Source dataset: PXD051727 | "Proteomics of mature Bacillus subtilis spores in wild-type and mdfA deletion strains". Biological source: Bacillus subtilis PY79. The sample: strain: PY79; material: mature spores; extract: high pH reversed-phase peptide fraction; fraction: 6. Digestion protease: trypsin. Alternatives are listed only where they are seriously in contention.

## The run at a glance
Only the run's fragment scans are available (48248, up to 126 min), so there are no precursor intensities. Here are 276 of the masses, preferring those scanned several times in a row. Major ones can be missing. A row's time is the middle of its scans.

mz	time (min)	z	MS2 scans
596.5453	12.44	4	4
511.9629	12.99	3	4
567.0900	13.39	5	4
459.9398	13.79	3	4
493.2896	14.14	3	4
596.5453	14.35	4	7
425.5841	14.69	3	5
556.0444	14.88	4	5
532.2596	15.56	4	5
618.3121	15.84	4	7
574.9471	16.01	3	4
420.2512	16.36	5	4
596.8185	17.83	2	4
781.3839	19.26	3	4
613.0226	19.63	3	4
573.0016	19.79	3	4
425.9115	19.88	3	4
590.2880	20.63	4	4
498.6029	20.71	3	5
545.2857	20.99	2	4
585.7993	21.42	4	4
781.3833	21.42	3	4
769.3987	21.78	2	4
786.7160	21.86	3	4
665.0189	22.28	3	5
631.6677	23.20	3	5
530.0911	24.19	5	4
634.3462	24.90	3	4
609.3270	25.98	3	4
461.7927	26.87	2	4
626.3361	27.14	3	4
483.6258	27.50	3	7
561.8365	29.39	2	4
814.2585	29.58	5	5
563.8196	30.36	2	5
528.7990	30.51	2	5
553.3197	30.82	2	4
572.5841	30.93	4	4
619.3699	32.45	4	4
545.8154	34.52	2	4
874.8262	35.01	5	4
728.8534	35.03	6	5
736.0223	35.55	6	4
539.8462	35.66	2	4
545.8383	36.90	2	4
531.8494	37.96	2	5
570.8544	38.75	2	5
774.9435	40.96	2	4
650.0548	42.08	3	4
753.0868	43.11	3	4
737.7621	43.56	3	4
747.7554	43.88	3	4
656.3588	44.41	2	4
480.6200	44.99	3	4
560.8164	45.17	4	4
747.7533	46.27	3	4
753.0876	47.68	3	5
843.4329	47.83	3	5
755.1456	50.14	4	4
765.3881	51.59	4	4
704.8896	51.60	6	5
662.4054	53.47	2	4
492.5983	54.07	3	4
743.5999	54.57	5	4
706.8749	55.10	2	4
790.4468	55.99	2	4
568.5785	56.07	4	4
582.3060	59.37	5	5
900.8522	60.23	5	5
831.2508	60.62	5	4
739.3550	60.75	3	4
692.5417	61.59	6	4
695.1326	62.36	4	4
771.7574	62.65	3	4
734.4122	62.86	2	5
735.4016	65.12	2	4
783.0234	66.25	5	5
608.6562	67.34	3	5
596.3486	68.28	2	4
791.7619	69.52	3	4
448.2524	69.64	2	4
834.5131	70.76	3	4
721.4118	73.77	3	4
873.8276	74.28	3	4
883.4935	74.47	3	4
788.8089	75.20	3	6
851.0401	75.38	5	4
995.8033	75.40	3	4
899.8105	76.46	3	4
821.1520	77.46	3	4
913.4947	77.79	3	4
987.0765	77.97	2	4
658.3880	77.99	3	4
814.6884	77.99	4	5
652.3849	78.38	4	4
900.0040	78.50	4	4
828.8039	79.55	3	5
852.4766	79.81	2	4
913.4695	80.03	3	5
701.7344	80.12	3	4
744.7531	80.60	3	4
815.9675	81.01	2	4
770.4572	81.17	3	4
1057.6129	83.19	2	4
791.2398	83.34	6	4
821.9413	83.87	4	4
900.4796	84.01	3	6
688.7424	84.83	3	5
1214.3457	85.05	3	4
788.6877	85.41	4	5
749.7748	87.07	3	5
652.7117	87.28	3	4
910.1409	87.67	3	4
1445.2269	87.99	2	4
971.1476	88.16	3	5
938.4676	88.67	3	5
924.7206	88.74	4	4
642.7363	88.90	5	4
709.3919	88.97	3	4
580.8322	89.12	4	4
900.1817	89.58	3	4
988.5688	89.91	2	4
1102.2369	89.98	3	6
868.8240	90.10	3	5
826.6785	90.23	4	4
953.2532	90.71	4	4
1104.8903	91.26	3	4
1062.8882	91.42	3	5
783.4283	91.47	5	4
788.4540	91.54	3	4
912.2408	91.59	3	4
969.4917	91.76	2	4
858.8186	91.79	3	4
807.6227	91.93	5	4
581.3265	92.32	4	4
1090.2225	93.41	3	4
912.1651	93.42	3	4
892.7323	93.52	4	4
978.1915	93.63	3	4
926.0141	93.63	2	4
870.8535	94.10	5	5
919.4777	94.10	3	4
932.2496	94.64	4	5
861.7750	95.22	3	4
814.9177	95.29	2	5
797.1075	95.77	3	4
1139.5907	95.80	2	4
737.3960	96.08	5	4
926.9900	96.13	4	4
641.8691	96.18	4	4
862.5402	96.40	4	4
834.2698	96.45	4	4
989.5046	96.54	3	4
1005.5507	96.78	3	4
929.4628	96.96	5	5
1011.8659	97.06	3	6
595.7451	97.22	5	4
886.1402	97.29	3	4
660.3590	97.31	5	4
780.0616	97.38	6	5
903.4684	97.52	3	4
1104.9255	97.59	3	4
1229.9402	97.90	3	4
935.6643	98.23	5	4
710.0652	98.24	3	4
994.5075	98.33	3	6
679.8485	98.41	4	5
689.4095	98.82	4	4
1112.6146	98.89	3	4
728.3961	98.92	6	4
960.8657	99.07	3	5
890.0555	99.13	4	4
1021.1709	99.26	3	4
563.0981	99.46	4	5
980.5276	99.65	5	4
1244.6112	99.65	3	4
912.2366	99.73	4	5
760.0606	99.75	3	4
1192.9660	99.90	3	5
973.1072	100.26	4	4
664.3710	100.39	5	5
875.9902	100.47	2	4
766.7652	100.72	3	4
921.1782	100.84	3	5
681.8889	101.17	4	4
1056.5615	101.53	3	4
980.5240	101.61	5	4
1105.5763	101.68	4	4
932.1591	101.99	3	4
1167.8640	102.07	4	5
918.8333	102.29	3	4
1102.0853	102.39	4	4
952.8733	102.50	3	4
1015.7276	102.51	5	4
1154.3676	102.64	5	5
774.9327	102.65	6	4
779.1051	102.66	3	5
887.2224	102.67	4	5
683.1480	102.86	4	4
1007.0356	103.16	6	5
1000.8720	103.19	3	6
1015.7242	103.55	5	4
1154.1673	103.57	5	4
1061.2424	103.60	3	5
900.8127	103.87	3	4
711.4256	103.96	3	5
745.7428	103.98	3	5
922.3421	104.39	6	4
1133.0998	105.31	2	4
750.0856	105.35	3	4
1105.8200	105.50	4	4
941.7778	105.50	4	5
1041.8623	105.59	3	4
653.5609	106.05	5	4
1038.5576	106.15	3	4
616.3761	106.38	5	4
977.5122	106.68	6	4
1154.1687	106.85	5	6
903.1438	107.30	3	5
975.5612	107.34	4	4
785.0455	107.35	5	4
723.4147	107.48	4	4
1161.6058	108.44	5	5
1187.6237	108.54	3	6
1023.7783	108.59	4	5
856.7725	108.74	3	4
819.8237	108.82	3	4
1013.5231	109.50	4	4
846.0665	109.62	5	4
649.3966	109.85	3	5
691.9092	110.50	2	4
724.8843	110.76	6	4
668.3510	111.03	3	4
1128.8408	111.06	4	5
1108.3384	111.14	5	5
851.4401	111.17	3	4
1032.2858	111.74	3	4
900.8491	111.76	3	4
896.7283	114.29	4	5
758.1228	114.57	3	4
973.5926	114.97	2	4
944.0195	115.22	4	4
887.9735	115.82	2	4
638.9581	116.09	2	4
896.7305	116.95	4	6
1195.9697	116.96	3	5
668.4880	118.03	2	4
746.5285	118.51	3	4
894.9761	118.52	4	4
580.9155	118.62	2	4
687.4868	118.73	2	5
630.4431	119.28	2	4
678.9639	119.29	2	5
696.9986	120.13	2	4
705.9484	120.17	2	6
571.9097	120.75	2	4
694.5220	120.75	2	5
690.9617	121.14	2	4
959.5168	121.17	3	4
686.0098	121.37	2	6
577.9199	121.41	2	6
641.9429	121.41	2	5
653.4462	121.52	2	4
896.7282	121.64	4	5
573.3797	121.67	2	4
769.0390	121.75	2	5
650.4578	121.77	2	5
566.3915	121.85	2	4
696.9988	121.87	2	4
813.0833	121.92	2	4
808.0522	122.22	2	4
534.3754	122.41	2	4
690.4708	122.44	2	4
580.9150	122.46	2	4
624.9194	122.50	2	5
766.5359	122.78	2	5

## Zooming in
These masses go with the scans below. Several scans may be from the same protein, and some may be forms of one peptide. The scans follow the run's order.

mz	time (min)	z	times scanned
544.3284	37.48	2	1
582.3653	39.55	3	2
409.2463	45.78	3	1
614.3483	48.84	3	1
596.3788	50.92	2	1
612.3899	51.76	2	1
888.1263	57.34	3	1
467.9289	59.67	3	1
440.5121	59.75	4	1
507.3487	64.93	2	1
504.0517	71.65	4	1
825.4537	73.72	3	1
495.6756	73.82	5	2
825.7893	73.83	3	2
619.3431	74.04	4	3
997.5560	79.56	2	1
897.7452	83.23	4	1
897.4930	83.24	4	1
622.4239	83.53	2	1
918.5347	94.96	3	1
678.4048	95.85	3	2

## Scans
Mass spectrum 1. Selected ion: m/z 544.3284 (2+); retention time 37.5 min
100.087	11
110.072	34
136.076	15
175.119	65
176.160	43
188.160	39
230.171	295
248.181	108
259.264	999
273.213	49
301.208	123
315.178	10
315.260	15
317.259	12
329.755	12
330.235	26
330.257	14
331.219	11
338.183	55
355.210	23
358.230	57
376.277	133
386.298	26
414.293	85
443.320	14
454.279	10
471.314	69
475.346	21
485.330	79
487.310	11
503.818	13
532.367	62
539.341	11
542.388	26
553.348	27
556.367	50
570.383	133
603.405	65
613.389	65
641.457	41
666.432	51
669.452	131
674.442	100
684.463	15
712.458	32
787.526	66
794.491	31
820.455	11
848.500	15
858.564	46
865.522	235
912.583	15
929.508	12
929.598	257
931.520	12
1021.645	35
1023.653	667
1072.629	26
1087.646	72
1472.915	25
Match: [TMT6plex]-QLVVPM[Oxidation]R (high)
Peaks accounted for: [(175.119, "y1+"), (230.171, "tag ion"), (330.235, "a1+"), (355.210, "y3-CH4SO+"), (358.230, "b1+"), (443.320, "a2+"), (454.279, "y4-CH4SO+"), (471.314, "b2+"), (542.388, "a3+"), (553.348, "y5-CH4SO+"), (570.383, "b3+"), (641.457, "a4+"), (666.432, "y6-CH4SO+"), (669.452, "b4+"), (1087.646, "p+")]
Probably mixed in: [TMT6plex]-AIAAGVK[TMT6plex] (2+), giving y1+ 376.277, b2+ 414.293, y2+ 475.346, b3+ 485.330, y3+ 532.367, b4+ 556.367, y4+ 603.405, b5+ 613.389, y5+ 674.442, b6+ 712.458, y6+ 787.526

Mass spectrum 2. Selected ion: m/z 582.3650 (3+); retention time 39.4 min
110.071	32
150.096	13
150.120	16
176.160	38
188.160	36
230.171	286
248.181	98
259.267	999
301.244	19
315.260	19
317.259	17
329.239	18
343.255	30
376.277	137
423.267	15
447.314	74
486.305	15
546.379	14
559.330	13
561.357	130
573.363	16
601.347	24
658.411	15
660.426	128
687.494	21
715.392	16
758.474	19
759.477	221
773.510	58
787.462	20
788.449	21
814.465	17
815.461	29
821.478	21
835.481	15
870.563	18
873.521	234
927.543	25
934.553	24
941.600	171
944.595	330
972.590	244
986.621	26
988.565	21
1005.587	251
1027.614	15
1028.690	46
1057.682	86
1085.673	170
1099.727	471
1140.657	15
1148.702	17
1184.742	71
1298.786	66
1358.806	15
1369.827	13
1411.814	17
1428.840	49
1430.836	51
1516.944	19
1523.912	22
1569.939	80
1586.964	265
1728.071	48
Match: [TMT6plex]-GK[TMT6plex]DNVIVNAK[TMT6plex] (very high)
Peaks accounted for: [(230.171, "tag ion"), (376.277, "y1+"), (447.314, "y2+"), (561.357, "y3+"), (660.426, "y4+"), (759.477, "b3+"), (773.510, "y5+"), (873.521, "b4+"), (944.595, "a5+"), (972.590, "b5+"), (986.621, "y7+"), (1057.682, "a6+"), (1085.673, "b6+"), (1184.742, "b7+"), (1298.786, "b8+"), (1369.827, "b9+")]

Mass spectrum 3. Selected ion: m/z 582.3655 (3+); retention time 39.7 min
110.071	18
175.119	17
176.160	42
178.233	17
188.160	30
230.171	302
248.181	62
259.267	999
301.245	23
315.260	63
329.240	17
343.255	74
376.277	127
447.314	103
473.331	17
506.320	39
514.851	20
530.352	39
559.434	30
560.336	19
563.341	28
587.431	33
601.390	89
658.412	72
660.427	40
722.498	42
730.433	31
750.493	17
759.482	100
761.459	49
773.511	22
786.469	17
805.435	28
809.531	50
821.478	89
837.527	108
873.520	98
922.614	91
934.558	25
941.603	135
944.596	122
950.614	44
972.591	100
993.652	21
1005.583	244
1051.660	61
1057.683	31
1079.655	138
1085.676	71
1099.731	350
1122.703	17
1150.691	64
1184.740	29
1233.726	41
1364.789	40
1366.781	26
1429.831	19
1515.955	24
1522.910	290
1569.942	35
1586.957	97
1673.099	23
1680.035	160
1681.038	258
The same precursor as scan 2 and at about the same time. The peaks in common include scan 2's b4+, b5+, b6+, b7+, y1+, y2+, y4+ and y5+.
Match: [TMT6plex]-GK[TMT6plex]DNVIVNAK[TMT6plex] (high)
Peaks accounted for: [(230.171, "tag ion"), (376.277, "y1+"), (447.314, "y2+"), (660.427, "y4+"), (759.482, "b3+"), (773.511, "y5+"), (873.520, "b4+"), (944.596, "a5+"), (972.591, "b5+"), (1057.683, "a6+"), (1085.676, "b6+"), (1184.740, "b7+")]

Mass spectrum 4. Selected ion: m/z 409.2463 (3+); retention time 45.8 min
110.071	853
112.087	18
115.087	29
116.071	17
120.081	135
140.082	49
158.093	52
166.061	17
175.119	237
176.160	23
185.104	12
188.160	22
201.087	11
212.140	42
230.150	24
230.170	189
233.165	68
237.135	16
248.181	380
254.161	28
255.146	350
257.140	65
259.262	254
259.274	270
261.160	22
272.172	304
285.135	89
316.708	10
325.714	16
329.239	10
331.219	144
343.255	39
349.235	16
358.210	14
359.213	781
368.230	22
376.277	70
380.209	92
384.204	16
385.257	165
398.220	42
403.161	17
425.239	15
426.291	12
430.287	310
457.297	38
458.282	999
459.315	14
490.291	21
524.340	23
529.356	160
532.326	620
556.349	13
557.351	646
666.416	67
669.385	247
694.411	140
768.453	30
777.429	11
Match: [TMT6plex]-EVVHFIPR (very high)
Peaks accounted for: [(110.071, "H immonium"), (112.087, "R-NH3 immonium"), (120.081, "F immonium"), (158.093, "y1-NH3+"), (175.119, "y1+"), (230.170, "tag ion"), (233.165, "int(FI-CO)"), (237.135, "int(VH)"), (254.161, "y2-H2O+"), (255.146, "y2-NH3+"), (257.140, "int(HF-CO)"), (261.160, "int(FI)"), (272.172, "y2+"), (285.135, "int(HF)"), (331.219, "a1+"), (358.210, "int(FIP)"), (359.213, "b1+"), (368.230, "y3-NH3+"), (384.204, "int(VHF)"), (385.257, "y3+"), (398.220, "int(HFI)"), (430.287, "a2+"), (458.282, "b2+"), (529.356, "a3+"), (532.326, "y4+"), (557.351, "b3+"), (666.416, "a4+"), (669.385, "y5+"), (694.411, "b4+"), (768.453, "y6+")]

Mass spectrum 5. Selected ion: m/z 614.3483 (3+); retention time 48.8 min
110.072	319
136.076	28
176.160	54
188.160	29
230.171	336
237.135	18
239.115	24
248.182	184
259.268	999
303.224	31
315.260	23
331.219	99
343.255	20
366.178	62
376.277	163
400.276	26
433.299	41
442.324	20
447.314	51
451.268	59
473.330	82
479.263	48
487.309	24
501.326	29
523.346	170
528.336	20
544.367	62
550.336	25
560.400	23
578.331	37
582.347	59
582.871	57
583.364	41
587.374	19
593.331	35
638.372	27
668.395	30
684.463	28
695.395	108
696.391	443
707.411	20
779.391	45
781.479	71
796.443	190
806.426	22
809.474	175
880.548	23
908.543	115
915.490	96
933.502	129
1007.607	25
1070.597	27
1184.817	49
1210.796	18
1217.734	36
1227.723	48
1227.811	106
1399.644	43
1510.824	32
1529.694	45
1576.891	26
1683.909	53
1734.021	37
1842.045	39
Match: [TMT6plex]-TPPGNIVHTGDFK[TMT6plex] (very high)
Peaks accounted for: [(110.072, "H immonium"), (230.171, "tag ion"), (237.135, "int(VH)"), (239.115, "int(HT)"), (303.224, "a1+"), (331.219, "b1+"), (366.178, "int(PPGN)"), (376.277, "y1+"), (400.276, "a2+"), (451.268, "int(IVHT)"), (479.263, "int(PPGNI)"), (523.346, "y2+"), (578.331, "int(PPGNIV)"), (582.347, "b4+"), (593.331, "b10-H2O++"), (638.372, "y3+"), (668.395, "a5+"), (695.395, "y4+"), (696.391, "b5+"), (781.479, "a6+"), (796.443, "y5+"), (809.474, "b6+"), (880.548, "a7+"), (908.543, "b7+"), (915.490, "y6-H2O+"), (933.502, "y6+"), (1510.824, "y12+")]

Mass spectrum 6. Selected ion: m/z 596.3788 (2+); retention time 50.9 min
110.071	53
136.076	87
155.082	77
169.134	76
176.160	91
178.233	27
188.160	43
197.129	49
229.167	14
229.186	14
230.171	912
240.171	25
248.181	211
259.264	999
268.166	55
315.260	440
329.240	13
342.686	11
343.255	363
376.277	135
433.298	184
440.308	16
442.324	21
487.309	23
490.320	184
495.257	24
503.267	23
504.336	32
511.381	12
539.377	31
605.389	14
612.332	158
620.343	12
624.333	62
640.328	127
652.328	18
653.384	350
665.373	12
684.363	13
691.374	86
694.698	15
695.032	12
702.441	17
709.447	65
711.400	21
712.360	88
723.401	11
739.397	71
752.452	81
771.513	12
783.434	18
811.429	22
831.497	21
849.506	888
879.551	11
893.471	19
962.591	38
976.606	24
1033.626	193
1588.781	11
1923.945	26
Match: [TMT6plex]-IPVYGGK[TMT6plex] (very high)
Peaks accounted for: [(136.076, "Y immonium"), (169.134, "int(PV-CO)"), (197.129, "int(PV)"), (230.171, "tag ion"), (315.260, "a1+"), (343.255, "b1+"), (376.277, "y1+"), (433.298, "y2+"), (440.308, "b2+"), (490.320, "y3+"), (511.381, "a3+"), (539.377, "b3+"), (653.384, "y4+"), (702.441, "b4+"), (752.452, "y5+"), (849.506, "y6+")]

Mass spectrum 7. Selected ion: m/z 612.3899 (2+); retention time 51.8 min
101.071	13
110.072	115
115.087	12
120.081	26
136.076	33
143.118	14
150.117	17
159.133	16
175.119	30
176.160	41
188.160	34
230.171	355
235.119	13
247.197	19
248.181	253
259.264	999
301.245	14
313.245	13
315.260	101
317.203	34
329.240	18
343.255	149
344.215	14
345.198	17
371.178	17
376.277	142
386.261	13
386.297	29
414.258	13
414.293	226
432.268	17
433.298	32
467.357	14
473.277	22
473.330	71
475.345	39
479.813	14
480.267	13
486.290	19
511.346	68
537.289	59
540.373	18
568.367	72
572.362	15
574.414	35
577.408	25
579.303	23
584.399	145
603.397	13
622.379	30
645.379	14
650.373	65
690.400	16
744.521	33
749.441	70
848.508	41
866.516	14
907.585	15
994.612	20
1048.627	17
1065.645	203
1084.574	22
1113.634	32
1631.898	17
Match: [TMT6plex]-SYGIVVK[TMT6plex] (high)
Peaks accounted for: [(136.076, "Y immonium"), (230.171, "tag ion"), (317.203, "b1+"), (376.277, "y1+"), (475.345, "y2+"), (480.267, "b2+"), (537.289, "b3+"), (574.414, "y3+"), (622.379, "a4+"), (650.373, "b4+"), (744.521, "y5+"), (749.441, "b5+"), (848.508, "b6+"), (907.585, "y6+")]

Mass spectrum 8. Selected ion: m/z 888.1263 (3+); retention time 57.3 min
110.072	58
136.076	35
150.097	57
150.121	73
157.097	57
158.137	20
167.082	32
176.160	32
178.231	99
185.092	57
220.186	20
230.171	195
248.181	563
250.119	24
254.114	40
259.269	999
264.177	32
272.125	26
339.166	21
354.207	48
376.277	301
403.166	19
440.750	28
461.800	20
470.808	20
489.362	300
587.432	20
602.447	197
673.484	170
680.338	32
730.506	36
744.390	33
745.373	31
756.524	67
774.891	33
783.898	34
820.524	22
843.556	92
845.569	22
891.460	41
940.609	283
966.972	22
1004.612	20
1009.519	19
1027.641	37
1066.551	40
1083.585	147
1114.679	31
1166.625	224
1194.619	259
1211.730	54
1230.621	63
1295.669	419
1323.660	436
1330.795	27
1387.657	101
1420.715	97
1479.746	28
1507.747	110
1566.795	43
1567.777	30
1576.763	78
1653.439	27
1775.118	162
Match: [TMT6plex]-M[Oxidation]REYFTGQEPSSPSM[Oxidation]ALLK[TMT6plex] (high)
Peaks accounted for: [(136.076, "Y immonium"), (230.171, "tag ion"), (376.277, "y1+"), (489.362, "y2+"), (602.447, "y3+"), (673.484, "y4+"), (756.524, "y5-CH4SO+"), (820.524, "y5+"), (843.556, "y6-CH4SO+"), (940.609, "y7-CH4SO+"), (1004.612, "y7+"), (1027.641, "y8-CH4SO+"), (1066.551, "b7-CH4SO+"), (1114.679, "y9-CH4SO+"), (1194.619, "b8-CH4SO+"), (1211.730, "y10-CH4SO+"), (1323.660, "b9-CH4SO+"), (1387.657, "b9+"), (1420.715, "b10-CH4SO+"), (1507.747, "b11-CH4SO+")]

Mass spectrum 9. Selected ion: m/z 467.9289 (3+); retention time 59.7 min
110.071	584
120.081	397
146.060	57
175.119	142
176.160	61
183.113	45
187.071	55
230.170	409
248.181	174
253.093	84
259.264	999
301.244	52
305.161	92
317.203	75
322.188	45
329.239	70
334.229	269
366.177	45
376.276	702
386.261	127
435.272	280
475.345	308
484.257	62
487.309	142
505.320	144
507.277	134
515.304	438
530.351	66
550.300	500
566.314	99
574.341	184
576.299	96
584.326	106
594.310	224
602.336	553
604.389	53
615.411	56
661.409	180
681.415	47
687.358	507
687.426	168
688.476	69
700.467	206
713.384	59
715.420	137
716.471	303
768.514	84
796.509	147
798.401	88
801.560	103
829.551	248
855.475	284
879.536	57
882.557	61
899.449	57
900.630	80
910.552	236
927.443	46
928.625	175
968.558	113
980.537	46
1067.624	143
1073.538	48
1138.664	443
Match: [TMT6plex]-VGESIHDIFR (very high)
Peaks accounted for: [(110.071, "H immonium"), (120.081, "F immonium"), (175.119, "y1+"), (230.170, "tag ion"), (301.244, "a1+"), (305.161, "y2-NH3+"), (322.188, "y2+"), (329.239, "b1+"), (366.177, "int(IHD)"), (386.261, "b2+"), (435.272, "y3+"), (484.257, "b7++"), (487.309, "a3+"), (515.304, "b3+"), (550.300, "y4+"), (574.341, "a4+"), (584.326, "b4-H2O+"), (602.336, "b4+"), (687.358, "y5+"), (687.426, "a5+"), (715.420, "b5+"), (1073.538, "y9+")]

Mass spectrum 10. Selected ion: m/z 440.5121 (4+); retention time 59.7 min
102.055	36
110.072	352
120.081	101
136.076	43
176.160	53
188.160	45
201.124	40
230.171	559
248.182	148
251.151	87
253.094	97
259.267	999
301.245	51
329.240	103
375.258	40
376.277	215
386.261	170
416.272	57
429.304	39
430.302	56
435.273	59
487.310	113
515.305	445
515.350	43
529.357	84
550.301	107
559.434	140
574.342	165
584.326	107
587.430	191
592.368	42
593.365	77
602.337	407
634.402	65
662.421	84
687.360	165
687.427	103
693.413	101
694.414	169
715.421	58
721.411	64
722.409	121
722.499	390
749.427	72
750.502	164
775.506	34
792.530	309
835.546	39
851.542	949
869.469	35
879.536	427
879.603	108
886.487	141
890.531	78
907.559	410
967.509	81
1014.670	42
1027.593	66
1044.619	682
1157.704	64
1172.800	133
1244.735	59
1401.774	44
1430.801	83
Compared with scan 9, this peptide measures about 357.25 Da heavier. Shared peaks include that scan's b1+, b2+, b3+, b4+ and b5+. Shifted by that mass: that scan's y3+ to 792.530 (y4+ here), y4+ to 907.559 (y5+ here), y5+ to 1044.619 (y6+ here), y9+ to 1430.801 (y10+ here).
Match: [TMT6plex]-VGESIHDIFRK[TMT6plex] (very high)
Peaks accounted for: [(102.055, "E immonium"), (110.072, "H immonium"), (120.081, "F immonium"), (230.171, "tag ion"), (301.245, "a1+"), (329.240, "b1+"), (376.277, "y1+"), (386.261, "b2+"), (487.310, "a3+"), (515.305, "b3+"), (515.350, "y2-NH3+"), (574.342, "a4+"), (584.326, "b4-H2O+"), (602.337, "b4+"), (662.421, "y3-NH3+"), (687.427, "a5+"), (715.421, "b5+"), (775.506, "y4-NH3+"), (792.530, "y4+"), (890.531, "y5-NH3+"), (907.559, "y5+"), (967.509, "b7+"), (1027.593, "y6-NH3+"), (1044.619, "y6+"), (1157.704, "y7+"), (1244.735, "y8+"), (1430.801, "y10+")]

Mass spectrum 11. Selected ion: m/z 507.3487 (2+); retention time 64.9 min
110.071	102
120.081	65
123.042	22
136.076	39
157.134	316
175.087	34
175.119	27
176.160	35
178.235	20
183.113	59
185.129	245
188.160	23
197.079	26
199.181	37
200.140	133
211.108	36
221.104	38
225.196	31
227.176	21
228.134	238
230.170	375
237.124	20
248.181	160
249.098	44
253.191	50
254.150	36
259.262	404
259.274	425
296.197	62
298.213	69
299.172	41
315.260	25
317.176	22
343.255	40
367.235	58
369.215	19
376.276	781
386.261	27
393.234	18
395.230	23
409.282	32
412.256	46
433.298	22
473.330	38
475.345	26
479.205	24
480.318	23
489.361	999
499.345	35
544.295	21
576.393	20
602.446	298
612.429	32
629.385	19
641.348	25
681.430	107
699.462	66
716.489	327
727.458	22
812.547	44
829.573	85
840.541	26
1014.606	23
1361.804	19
Match: ALINILK[TMT6plex] (high); ALLNIIK[TMT6plex] (very low)
The sequence fits with Ile and with Leu.
Peaks accounted for, taking the likeliest candidate: [(157.134, "a2+"), (185.129, "b2+"), (199.181, "int(LI-CO)"), (200.140, "int(IN-CO)"), (227.176, "int(LI)"), (228.134, "int(IN)"), (230.170, "tag ion"), (298.213, "b3+"), (376.276, "y1+"), (395.230, "b4-NH3+"), (412.256, "b4+"), (489.361, "y2+"), (602.446, "y3+"), (699.462, "y4-NH3+"), (716.489, "y4+"), (812.547, "y5-NH3+"), (829.573, "y5+")]

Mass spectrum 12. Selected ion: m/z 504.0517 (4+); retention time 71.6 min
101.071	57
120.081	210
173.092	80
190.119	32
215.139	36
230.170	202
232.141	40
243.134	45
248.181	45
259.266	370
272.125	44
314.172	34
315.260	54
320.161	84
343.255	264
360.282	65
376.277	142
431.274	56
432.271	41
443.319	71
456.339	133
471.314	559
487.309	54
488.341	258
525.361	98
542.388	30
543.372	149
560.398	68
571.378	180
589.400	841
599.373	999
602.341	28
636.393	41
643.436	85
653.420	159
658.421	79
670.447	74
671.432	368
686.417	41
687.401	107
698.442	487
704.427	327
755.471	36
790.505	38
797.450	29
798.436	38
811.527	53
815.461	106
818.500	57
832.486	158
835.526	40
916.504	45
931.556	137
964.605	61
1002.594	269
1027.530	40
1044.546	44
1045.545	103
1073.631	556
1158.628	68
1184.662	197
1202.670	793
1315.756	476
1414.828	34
Match: [TMT6plex]-LQQVIEAAVQN[Deamidated]GRK[TMT6plex] (very high)
Peaks accounted for: [(101.071, "Q immonium"), (215.139, "int(IE-CO)"), (230.170, "tag ion"), (243.134, "int(IE)"), (272.125, "int(EAA)"), (314.172, "int(IEA)"), (315.260, "a1+"), (343.255, "b1+"), (376.277, "y1+"), (443.319, "a2+"), (471.314, "b2+"), (571.378, "a3+"), (589.400, "y3+"), (599.373, "b3+"), (670.447, "a4+"), (686.417, "y4-H2O+"), (687.401, "y4-NH3+"), (698.442, "b4+"), (704.427, "y4+"), (811.527, "b5+"), (815.461, "y5-NH3+"), (832.486, "y5+"), (931.556, "y6+"), (1002.594, "y7+"), (1073.631, "y8+"), (1184.662, "y9-H2O+"), (1202.670, "y9+"), (1315.756, "y10+"), (1414.828, "y11+")]

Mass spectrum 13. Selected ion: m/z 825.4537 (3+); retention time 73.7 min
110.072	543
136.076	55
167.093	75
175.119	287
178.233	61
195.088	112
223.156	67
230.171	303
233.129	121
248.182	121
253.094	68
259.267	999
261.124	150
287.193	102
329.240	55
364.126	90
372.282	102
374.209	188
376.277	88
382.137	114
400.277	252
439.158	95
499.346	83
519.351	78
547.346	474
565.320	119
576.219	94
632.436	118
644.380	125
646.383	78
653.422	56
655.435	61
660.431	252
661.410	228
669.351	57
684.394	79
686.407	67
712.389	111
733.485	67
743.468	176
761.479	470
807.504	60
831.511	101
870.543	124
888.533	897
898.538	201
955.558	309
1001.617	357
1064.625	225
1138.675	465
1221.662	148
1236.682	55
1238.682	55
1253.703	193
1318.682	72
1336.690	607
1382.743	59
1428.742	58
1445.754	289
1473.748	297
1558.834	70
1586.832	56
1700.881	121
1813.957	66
Match: [TMT6plex]-GLFITHGHEDHIGGIPYLLR (very high)
Peaks accounted for: [(110.072, "H immonium"), (136.076, "Y immonium"), (167.093, "int(HG-CO)"), (175.119, "y1+"), (195.088, "int(HG)"), (230.171, "tag ion"), (233.129, "int(PY-CO)"), (253.094, "int(DH)"), (261.124, "int(PY)"), (287.193, "b1+"), (364.126, "int(HED-H2O)"), (372.282, "a2+"), (374.209, "int(IPY)"), (382.137, "int(HED)"), (400.277, "b2+"), (439.158, "int(GHED)"), (519.351, "a3+"), (547.346, "b3+"), (632.436, "a4+"), (644.380, "y5-NH3+"), (660.431, "b4+"), (661.410, "y5+"), (733.485, "a5+"), (743.468, "b5-H2O+"), (761.479, "b5+"), (831.511, "y7+"), (870.543, "a6+"), (888.533, "y8+"), (898.538, "b6+"), (955.558, "b7+"), (1001.617, "y9+"), (1138.675, "y10+"), (1221.662, "b9+"), (1236.682, "y11-NH3+"), (1253.703, "y11+"), (1318.682, "b10-H2O+"), (1336.690, "b10+"), (1382.743, "y12+"), (1445.754, "a11+"), (1473.748, "b11+"), (1558.834, "a12+"), (1586.832, "b12+"), (1700.881, "b14+"), (1813.957, "b15+")]

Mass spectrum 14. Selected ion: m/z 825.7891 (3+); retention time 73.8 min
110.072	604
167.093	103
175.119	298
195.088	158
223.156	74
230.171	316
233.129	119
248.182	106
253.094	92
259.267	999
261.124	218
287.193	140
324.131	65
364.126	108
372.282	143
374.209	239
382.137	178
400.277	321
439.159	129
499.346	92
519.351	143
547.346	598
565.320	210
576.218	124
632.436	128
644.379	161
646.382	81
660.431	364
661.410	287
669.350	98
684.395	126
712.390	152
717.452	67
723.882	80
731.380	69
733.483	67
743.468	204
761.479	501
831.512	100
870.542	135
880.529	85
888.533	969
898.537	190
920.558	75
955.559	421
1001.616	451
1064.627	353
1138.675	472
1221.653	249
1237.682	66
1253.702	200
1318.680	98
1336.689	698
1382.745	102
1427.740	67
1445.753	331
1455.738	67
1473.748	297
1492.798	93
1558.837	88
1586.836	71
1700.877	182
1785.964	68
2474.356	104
Match: [TMT6plex]-GLFITHGHEDHIGGIPYLLR selected as M+1 (very high)
Peaks accounted for: [(110.072, "H immonium"), (167.093, "int(HG-CO)"), (175.119, "y1+"), (195.088, "int(HG)"), (230.171, "tag ion"), (233.129, "int(PY-CO)"), (253.094, "int(DH)"), (261.124, "int(PY)"), (287.193, "b1+"), (324.131, "int(GHE)"), (364.126, "int(HED-H2O)"), (372.282, "a2+"), (374.209, "int(IPY)"), (382.137, "int(HED)"), (400.277, "b2+"), (439.159, "int(GHED)"), (519.351, "a3+"), (547.346, "b3+"), (632.436, "a4+"), (644.379, "y5-NH3+"), (660.431, "b4+"), (661.410, "y5+"), (733.483, "a5+"), (743.468, "b5-H2O+"), (761.479, "b5+"), (831.512, "y7+"), (870.542, "a6+"), (880.529, "b6-H2O+"), (888.533, "y8+"), (898.537, "b6+"), (955.559, "b7+"), (1001.616, "y9+"), (1138.675, "y10+"), (1221.653, "b9+"), (1237.682, "p++"), (1253.702, "y11+"), (1318.680, "b10-H2O+"), (1336.689, "b10+"), (1382.745, "y12+"), (1445.753, "a11+"), (1455.738, "b11-H2O+"), (1473.748, "b11+"), (1558.837, "a12+"), (1586.836, "b12+"), (1700.877, "b14+"), (2474.356, "p+")]

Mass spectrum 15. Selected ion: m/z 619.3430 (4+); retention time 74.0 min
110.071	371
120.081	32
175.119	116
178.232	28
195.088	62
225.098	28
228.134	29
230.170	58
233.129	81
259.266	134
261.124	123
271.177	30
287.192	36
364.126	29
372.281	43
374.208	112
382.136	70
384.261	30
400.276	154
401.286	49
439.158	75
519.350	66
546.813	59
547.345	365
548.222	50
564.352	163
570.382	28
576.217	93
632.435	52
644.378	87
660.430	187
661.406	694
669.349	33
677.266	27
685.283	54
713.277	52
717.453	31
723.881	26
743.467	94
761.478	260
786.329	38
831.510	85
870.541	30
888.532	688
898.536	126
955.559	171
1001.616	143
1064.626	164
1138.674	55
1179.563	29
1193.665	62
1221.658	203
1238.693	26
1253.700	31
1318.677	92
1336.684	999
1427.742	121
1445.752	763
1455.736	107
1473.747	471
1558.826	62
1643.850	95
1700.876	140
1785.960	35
Same neutral mass as scan 13, in a different charge state and at about the same time. Shared peaks include scan 13's b14+, y1+, y5+, y7+, y8+, y9+, y10+ and y11+.
Match: [TMT6plex]-GLFITHGHEDHIGGIPYLLR (very high)
Peaks accounted for: [(110.071, "H immonium"), (120.081, "F immonium"), (175.119, "y1+"), (195.088, "int(HG)"), (228.134, "int(IGG)"), (230.170, "tag ion"), (233.129, "int(PY-CO)"), (261.124, "int(PY)"), (271.177, "y2-NH3+"), (287.192, "b1+"), (364.126, "int(HED-H2O)"), (372.281, "a2+"), (374.208, "int(IPY)"), (382.136, "int(HED)"), (384.261, "y3-NH3+"), (400.276, "b2+"), (401.286, "y3+"), (439.158, "int(GHED)"), (519.350, "a3+"), (546.813, "b8++"), (547.345, "b3+"), (564.352, "y4+"), (632.435, "a4+"), (644.378, "y5-NH3+"), (660.430, "b4+"), (661.406, "y5+"), (743.467, "b5-H2O+"), (761.478, "b5+"), (831.510, "y7+"), (870.541, "a6+"), (888.532, "y8+"), (898.536, "b6+"), (955.559, "b7+"), (1001.616, "y9+"), (1138.674, "y10+"), (1193.665, "a9+"), (1221.658, "b9+"), (1253.700, "y11+"), (1318.677, "b10-H2O+"), (1336.684, "b10+"), (1445.752, "a11+"), (1455.736, "b11-H2O+"), (1473.747, "b11+"), (1558.826, "y14-H2O+"), (1643.850, "b13+"), (1700.876, "b14+")]

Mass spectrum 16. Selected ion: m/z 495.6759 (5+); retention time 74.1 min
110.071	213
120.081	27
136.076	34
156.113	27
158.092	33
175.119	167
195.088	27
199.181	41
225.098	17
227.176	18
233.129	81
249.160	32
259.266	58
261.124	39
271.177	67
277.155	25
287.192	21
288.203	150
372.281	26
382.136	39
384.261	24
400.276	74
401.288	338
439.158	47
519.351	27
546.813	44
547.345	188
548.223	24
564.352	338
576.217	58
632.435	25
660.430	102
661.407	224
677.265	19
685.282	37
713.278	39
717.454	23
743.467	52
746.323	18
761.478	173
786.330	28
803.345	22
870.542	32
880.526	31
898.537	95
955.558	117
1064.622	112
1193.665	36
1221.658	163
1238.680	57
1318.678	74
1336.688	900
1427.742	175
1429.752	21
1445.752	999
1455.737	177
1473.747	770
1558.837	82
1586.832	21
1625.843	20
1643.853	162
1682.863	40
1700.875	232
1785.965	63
The same neutral mass as scan 15, at another charge and at about the same time. The peaks in common include scan 15's b10+, b11+, b13+, b14+, y1+, y3+, y4+ and y5+.
Match: [TMT6plex]-GLFITHGHEDHIGGIPYLLR (very high)
Peaks accounted for: [(110.071, "H immonium"), (120.081, "F immonium"), (136.076, "Y immonium"), (158.092, "y1-NH3+"), (175.119, "y1+"), (195.088, "int(HG)"), (199.181, "int(LL-CO)"), (227.176, "int(LL)"), (233.129, "int(PY-CO)"), (249.160, "int(YL-CO)"), (261.124, "int(PY)"), (271.177, "y2-NH3+"), (277.155, "int(YL)"), (287.192, "b1+"), (288.203, "y2+"), (372.281, "a2+"), (382.136, "int(HED)"), (384.261, "y3-NH3+"), (400.276, "b2+"), (401.288, "y3+"), (439.158, "int(GHED)"), (519.351, "a3+"), (546.813, "b8++"), (547.345, "b3+"), (564.352, "y4+"), (632.435, "a4+"), (660.430, "b4+"), (661.407, "y5+"), (743.467, "b5-H2O+"), (761.478, "b5+"), (870.542, "a6+"), (880.526, "b6-H2O+"), (898.537, "b6+"), (955.558, "b7+"), (1193.665, "a9+"), (1221.658, "b9+"), (1318.678, "b10-H2O+"), (1336.688, "b10+"), (1445.752, "a11+"), (1455.737, "b11-H2O+"), (1473.747, "b11+"), (1558.837, "a12+"), (1586.832, "b12+"), (1625.843, "b13-H2O+"), (1643.853, "b13+"), (1682.863, "b14-H2O+"), (1700.875, "b14+")]

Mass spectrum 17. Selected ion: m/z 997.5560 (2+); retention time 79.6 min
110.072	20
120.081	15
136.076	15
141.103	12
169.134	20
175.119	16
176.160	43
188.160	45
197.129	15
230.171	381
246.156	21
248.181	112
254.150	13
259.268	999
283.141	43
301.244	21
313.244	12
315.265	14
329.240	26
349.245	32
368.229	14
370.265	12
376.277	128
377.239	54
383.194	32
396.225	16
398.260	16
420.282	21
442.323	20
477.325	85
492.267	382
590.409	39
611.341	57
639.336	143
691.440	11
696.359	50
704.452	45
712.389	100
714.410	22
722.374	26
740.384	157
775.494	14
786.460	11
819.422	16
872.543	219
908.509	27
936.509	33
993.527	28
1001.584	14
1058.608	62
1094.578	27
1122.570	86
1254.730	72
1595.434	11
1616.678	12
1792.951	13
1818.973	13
Match: [TMT6plex]-FDFTPVGEPANLTK[TMT6plex] (very high)
Peaks accounted for: [(120.081, "F immonium"), (169.134, "int(PV-CO)"), (197.129, "int(PV)"), (230.171, "tag ion"), (254.150, "int(PVG)"), (283.141, "int(PAN)"), (349.245, "a1+"), (376.277, "y1+"), (377.239, "b1+"), (383.194, "int(PVGE)"), (396.225, "int(PANL)"), (477.325, "y2+"), (492.267, "b2+"), (590.409, "y3+"), (611.341, "a3+"), (639.336, "b3+"), (704.452, "y4+"), (712.389, "a4+"), (722.374, "b4-H2O+"), (740.384, "b4+"), (775.494, "y5+"), (819.422, "b5-H2O+"), (872.543, "y6+"), (908.509, "a6+"), (936.509, "b6+"), (993.527, "b7+"), (1001.584, "y7+"), (1058.608, "y8+"), (1094.578, "a8+"), (1122.570, "b8+"), (1254.730, "y10+")]

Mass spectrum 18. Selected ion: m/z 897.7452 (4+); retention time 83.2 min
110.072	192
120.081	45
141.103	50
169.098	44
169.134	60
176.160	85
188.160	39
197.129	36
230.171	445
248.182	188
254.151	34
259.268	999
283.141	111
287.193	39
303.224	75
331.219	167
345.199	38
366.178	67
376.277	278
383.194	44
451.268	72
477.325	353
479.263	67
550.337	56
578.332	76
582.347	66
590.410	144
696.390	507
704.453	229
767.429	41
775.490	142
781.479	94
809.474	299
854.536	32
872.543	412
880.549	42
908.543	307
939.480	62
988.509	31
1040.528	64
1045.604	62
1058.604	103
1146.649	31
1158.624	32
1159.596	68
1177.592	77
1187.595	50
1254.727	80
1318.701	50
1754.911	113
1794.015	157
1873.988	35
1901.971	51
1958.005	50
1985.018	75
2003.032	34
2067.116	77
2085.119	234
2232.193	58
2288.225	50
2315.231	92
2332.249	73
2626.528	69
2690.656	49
Match: [TMT6plex]-TPPGNIVHTGDFK[TMT6plex]FDFTPVGEPANLTK[TMT6plex] selected as M+1 (very high)
Peaks accounted for: [(110.072, "H immonium"), (120.081, "F immonium"), (141.103, "int(PA-CO)"), (169.098, "int(PA)"), (169.134, "int(PV-CO)"), (197.129, "int(PV)"), (230.171, "tag ion"), (254.151, "int(PVG)"), (283.141, "int(PAN)"), (287.193, "y3-NH3++"), (303.224, "a1+"), (331.219, "b1+"), (366.178, "int(PPGN)"), (376.277, "y1+"), (383.194, "int(PVGE)"), (451.268, "int(IVHT)"), (477.325, "y2+"), (479.263, "int(PPGNI)"), (578.332, "int(PPGNIV)"), (582.347, "b4+"), (590.410, "y3+"), (696.390, "b5+"), (704.453, "y4+"), (767.429, "int(DFK[TMT6plex]F)"), (775.490, "y5+"), (781.479, "a6+"), (809.474, "b6+"), (854.536, "y6-H2O+"), (872.543, "y6+"), (880.549, "a7+"), (908.543, "b7+"), (1045.604, "b8+"), (1058.604, "y8+"), (1146.649, "b9+"), (1254.727, "y10+"), (1318.701, "b11+"), (2067.116, "b15-H2O+"), (2085.119, "b15+"), (2232.193, "b16+"), (2315.231, "b17-H2O+")]

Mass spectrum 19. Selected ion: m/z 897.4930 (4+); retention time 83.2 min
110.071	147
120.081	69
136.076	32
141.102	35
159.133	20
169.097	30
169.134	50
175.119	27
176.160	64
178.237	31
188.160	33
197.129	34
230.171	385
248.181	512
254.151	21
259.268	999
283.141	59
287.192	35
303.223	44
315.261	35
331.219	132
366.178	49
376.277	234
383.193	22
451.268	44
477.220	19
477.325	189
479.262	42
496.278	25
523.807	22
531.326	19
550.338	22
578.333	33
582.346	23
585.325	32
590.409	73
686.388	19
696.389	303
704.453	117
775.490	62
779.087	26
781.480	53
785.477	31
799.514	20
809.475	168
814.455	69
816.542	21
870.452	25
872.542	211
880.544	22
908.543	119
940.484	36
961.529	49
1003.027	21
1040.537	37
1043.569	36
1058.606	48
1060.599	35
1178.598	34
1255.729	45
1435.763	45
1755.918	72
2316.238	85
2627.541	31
Relative to scan 17, the neutral mass is about 1592.85 Da heavier. The peaks in common include that scan's y1+, y2+, y3+, y4+, y5+, y6+ and y8+.
Match: [TMT6plex]-TPPGNIVHTGDFK[TMT6plex]FDFTPVGEPANLTK[TMT6plex] (very high)
Peaks accounted for: [(110.071, "H immonium"), (120.081, "F immonium"), (230.171, "tag ion"), (254.151, "int(PVG)"), (283.141, "int(PAN)"), (287.192, "y3-NH3++"), (303.223, "a1+"), (331.219, "b1+"), (366.178, "int(PPGN)"), (376.277, "y1+"), (383.193, "int(PVGE)"), (451.268, "int(IVHT)"), (477.325, "y2+"), (479.262, "int(PPGNI)"), (578.333, "int(PPGNIV)"), (582.346, "b4+"), (590.409, "y3+"), (696.389, "b5+"), (704.453, "y4+"), (775.490, "y5+"), (781.480, "a6+"), (809.475, "b6+"), (872.542, "y6+"), (880.544, "a7+"), (908.543, "b7+"), (1058.606, "y8+")]

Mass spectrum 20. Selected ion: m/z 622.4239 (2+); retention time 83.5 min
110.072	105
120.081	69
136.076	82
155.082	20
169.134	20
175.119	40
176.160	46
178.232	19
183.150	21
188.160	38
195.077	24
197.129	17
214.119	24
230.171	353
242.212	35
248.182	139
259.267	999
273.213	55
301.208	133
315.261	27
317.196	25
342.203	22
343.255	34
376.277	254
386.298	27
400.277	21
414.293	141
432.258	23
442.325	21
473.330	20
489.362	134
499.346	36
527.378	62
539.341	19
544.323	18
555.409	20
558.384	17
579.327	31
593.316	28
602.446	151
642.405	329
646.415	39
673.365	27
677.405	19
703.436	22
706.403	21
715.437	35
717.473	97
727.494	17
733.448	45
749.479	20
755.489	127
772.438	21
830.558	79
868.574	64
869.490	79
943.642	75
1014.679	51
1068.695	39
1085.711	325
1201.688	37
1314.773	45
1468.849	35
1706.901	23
Compared with scan 11, this peptide measures about 230.15 Da heavier. The peaks in common include that scan's y1+, y2+ and y3+. Moved by the same mass: that scan's b4+ to 642.405.
Match: [TMT6plex]-ALIN[Deamidated]ILK[TMT6plex] (high); [TMT6plex]-ALLN[Deamidated]IIK[TMT6plex] (very low)
The sequence fits with Ile and with Leu.
Peaks accounted for, taking the likeliest candidate: [(230.171, "tag ion"), (273.213, "a1+"), (301.208, "b1+"), (342.203, "int(LIN[Deamidated])"), (376.277, "y1+"), (386.298, "a2+"), (414.293, "b2+"), (489.362, "y2+"), (527.378, "b3+"), (602.446, "y3+"), (642.405, "b4+"), (717.473, "y4+"), (727.494, "a5+"), (755.489, "b5+"), (830.558, "y5+"), (868.574, "b6+"), (943.642, "y6+")]

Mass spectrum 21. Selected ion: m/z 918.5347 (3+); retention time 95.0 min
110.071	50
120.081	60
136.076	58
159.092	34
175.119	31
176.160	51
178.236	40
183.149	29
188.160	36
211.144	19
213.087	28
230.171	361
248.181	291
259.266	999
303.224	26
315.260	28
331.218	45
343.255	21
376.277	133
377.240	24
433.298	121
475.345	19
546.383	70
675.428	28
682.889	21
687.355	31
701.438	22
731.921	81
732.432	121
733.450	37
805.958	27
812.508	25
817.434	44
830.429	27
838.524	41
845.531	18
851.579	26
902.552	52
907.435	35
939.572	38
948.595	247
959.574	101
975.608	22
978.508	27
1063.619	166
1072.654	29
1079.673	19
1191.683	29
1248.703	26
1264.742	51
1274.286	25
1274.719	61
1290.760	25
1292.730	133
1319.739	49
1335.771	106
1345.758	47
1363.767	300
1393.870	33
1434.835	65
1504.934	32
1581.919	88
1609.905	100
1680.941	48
Match: [TMT6plex]-FVK[TMT6plex]N[Deamidated]DQTAVFALGGLGEIGK[TMT6plex] selected as M+1 (high)
Peaks accounted for: [(120.081, "F immonium"), (230.171, "tag ion"), (376.277, "y1+"), (377.240, "b1+"), (433.298, "y2+"), (546.383, "y3+"), (675.428, "y4+"), (731.921, "b9++"), (845.531, "y6+"), (902.552, "y7+"), (948.595, "b4+"), (959.574, "y8+"), (1063.619, "b5+"), (1072.654, "y9+"), (1191.683, "b6+"), (1264.742, "a7+"), (1274.719, "b7-H2O+"), (1290.760, "y11+"), (1292.730, "b7+"), (1335.771, "a8+"), (1345.758, "b8-H2O+"), (1363.767, "b8+"), (1609.905, "b10+"), (1680.941, "b11+")]

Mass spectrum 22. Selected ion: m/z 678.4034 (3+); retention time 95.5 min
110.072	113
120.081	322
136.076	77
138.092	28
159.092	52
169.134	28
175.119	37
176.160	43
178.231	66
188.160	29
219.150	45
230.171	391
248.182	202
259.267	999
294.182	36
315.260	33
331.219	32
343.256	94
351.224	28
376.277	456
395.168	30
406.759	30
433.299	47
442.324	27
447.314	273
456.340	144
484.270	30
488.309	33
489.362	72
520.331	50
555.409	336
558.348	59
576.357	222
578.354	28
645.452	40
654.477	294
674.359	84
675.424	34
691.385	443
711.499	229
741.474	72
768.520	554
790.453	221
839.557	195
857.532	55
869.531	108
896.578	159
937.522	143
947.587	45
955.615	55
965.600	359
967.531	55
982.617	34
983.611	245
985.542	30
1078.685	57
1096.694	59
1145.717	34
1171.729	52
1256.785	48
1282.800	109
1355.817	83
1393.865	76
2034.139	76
Match: [TMT6plex]-LLVVGGAGSLFVDEAK[TMT6plex] (very high)
Peaks accounted for: [(120.081, "F immonium"), (230.171, "tag ion"), (315.260, "a1+"), (343.256, "b1+"), (376.277, "y1+"), (447.314, "y2+"), (456.340, "b2+"), (555.409, "b3+"), (558.348, "y3-H2O+"), (576.357, "y3+"), (654.477, "b4+"), (674.359, "y4-NH3+"), (691.385, "y4+"), (711.499, "b5+"), (768.520, "b6+"), (790.453, "y5+"), (839.557, "b7+"), (896.578, "b8+"), (937.522, "y6+"), (955.615, "a9+"), (965.600, "b9-H2O+"), (983.611, "b9+"), (1078.685, "b10-H2O+"), (1096.694, "b10+")]

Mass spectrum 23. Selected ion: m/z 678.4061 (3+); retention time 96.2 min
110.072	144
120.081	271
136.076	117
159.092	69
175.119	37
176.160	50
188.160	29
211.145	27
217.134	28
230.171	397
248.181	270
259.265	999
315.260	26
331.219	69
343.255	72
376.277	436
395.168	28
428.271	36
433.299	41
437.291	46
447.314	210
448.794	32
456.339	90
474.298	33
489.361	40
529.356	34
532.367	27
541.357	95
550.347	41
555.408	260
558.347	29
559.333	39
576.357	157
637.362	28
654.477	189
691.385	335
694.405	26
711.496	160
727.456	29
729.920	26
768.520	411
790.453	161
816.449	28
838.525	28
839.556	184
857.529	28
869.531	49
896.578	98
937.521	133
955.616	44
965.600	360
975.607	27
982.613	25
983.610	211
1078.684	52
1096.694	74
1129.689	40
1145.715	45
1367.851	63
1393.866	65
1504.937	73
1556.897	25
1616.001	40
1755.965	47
The same precursor as scan 22. Recurring here: scan 22's b9+, b10+, y1+, y2+, y3+, y4+, y5+ and y6+.
Match: [TMT6plex]-LLVVGGAGSLFVDEAK[TMT6plex] (very high)
Peaks accounted for: [(120.081, "F immonium"), (230.171, "tag ion"), (315.260, "a1+"), (343.255, "b1+"), (376.277, "y1+"), (447.314, "y2+"), (456.339, "b2+"), (555.408, "b3+"), (558.347, "y3-H2O+"), (559.333, "y3-NH3+"), (576.357, "y3+"), (654.477, "b4+"), (691.385, "y4+"), (711.496, "b5+"), (768.520, "b6+"), (790.453, "y5+"), (839.556, "b7+"), (896.578, "b8+"), (937.521, "y6+"), (955.616, "a9+"), (965.600, "b9-H2O+"), (983.610, "b9+"), (1078.684, "b10-H2O+"), (1096.694, "b10+")]

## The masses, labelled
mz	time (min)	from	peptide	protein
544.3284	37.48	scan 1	[TMT6plex]-QLVVPM[Oxidation]R	brxA
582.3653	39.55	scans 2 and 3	[TMT6plex]-GK[TMT6plex]DNVIVNAK[TMT6plex]	ywnB
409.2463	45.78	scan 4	[TMT6plex]-EVVHFIPR	brxA
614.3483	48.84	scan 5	[TMT6plex]-TPPGNIVHTGDFK[TMT6plex]	rnjA
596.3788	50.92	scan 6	[TMT6plex]-IPVYGGK[TMT6plex]	rnjA
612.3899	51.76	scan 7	[TMT6plex]-SYGIVVK[TMT6plex]	rnjA
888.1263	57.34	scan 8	[TMT6plex]-M[Oxidation]REYFTGQEPSSPSM[Oxidation]ALLK[TMT6plex]	brxA
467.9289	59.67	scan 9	[TMT6plex]-VGESIHDIFR	rnjA
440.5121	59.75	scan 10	[TMT6plex]-VGESIHDIFRK[TMT6plex]	rnjA
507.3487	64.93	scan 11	ALINILK[TMT6plex]	ywnB
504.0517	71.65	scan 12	[TMT6plex]-LQQVIEAAVQN[Deamidated]GRK[TMT6plex]	rnjA
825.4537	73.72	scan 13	[TMT6plex]-GLFITHGHEDHIGGIPYLLR	rnjA
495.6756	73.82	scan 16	[TMT6plex]-GLFITHGHEDHIGGIPYLLR	rnjA
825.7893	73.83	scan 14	[TMT6plex]-GLFITHGHEDHIGGIPYLLR selected as M+1	rnjA
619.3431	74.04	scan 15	[TMT6plex]-GLFITHGHEDHIGGIPYLLR	rnjA
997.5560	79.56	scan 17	[TMT6plex]-FDFTPVGEPANLTK[TMT6plex]	rnjA
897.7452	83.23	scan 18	[TMT6plex]-TPPGNIVHTGDFK[TMT6plex]FDFTPVGEPANLTK[TMT6plex] selected as M+1	rnjA
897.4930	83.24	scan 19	[TMT6plex]-TPPGNIVHTGDFK[TMT6plex]FDFTPVGEPANLTK[TMT6plex]	rnjA
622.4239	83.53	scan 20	[TMT6plex]-ALIN[Deamidated]ILK[TMT6plex]	ywnB
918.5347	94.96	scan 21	[TMT6plex]-FVK[TMT6plex]N[Deamidated]DQTAVFALGGLGEIGK[TMT6plex] selected as M+1	rnjA
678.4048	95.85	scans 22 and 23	[TMT6plex]-LLVVGGAGSLFVDEAK[TMT6plex]	ywnB

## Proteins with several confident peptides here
- Scans 1, 4 and 8: 3 peptides of Bacilliredoxin BrxA (brxA, P54170). These scans cover residues 11-17, 93-111 and 114-121 of its 144 residues.
- Scans 2, 3, 11, 20, 22 and 23: 3 peptides of NAD(P)-dependent oxidoreductase (ywnB, A0AAQ3EZ67). These scans cover residues 83-89, 96-111 and 169-178 of its 213 residues.
- Scans 5, 6, 7, 9, 10, 12, 13, 14, 15, 16, 17, 18, 19 and 21: 10 peptides of Ribonuclease J1 (rnjA, Q45493). These scans cover residues 3-22, 69-88, 92-98, 147-180, 211-221 and 238-251 of its 555 residues.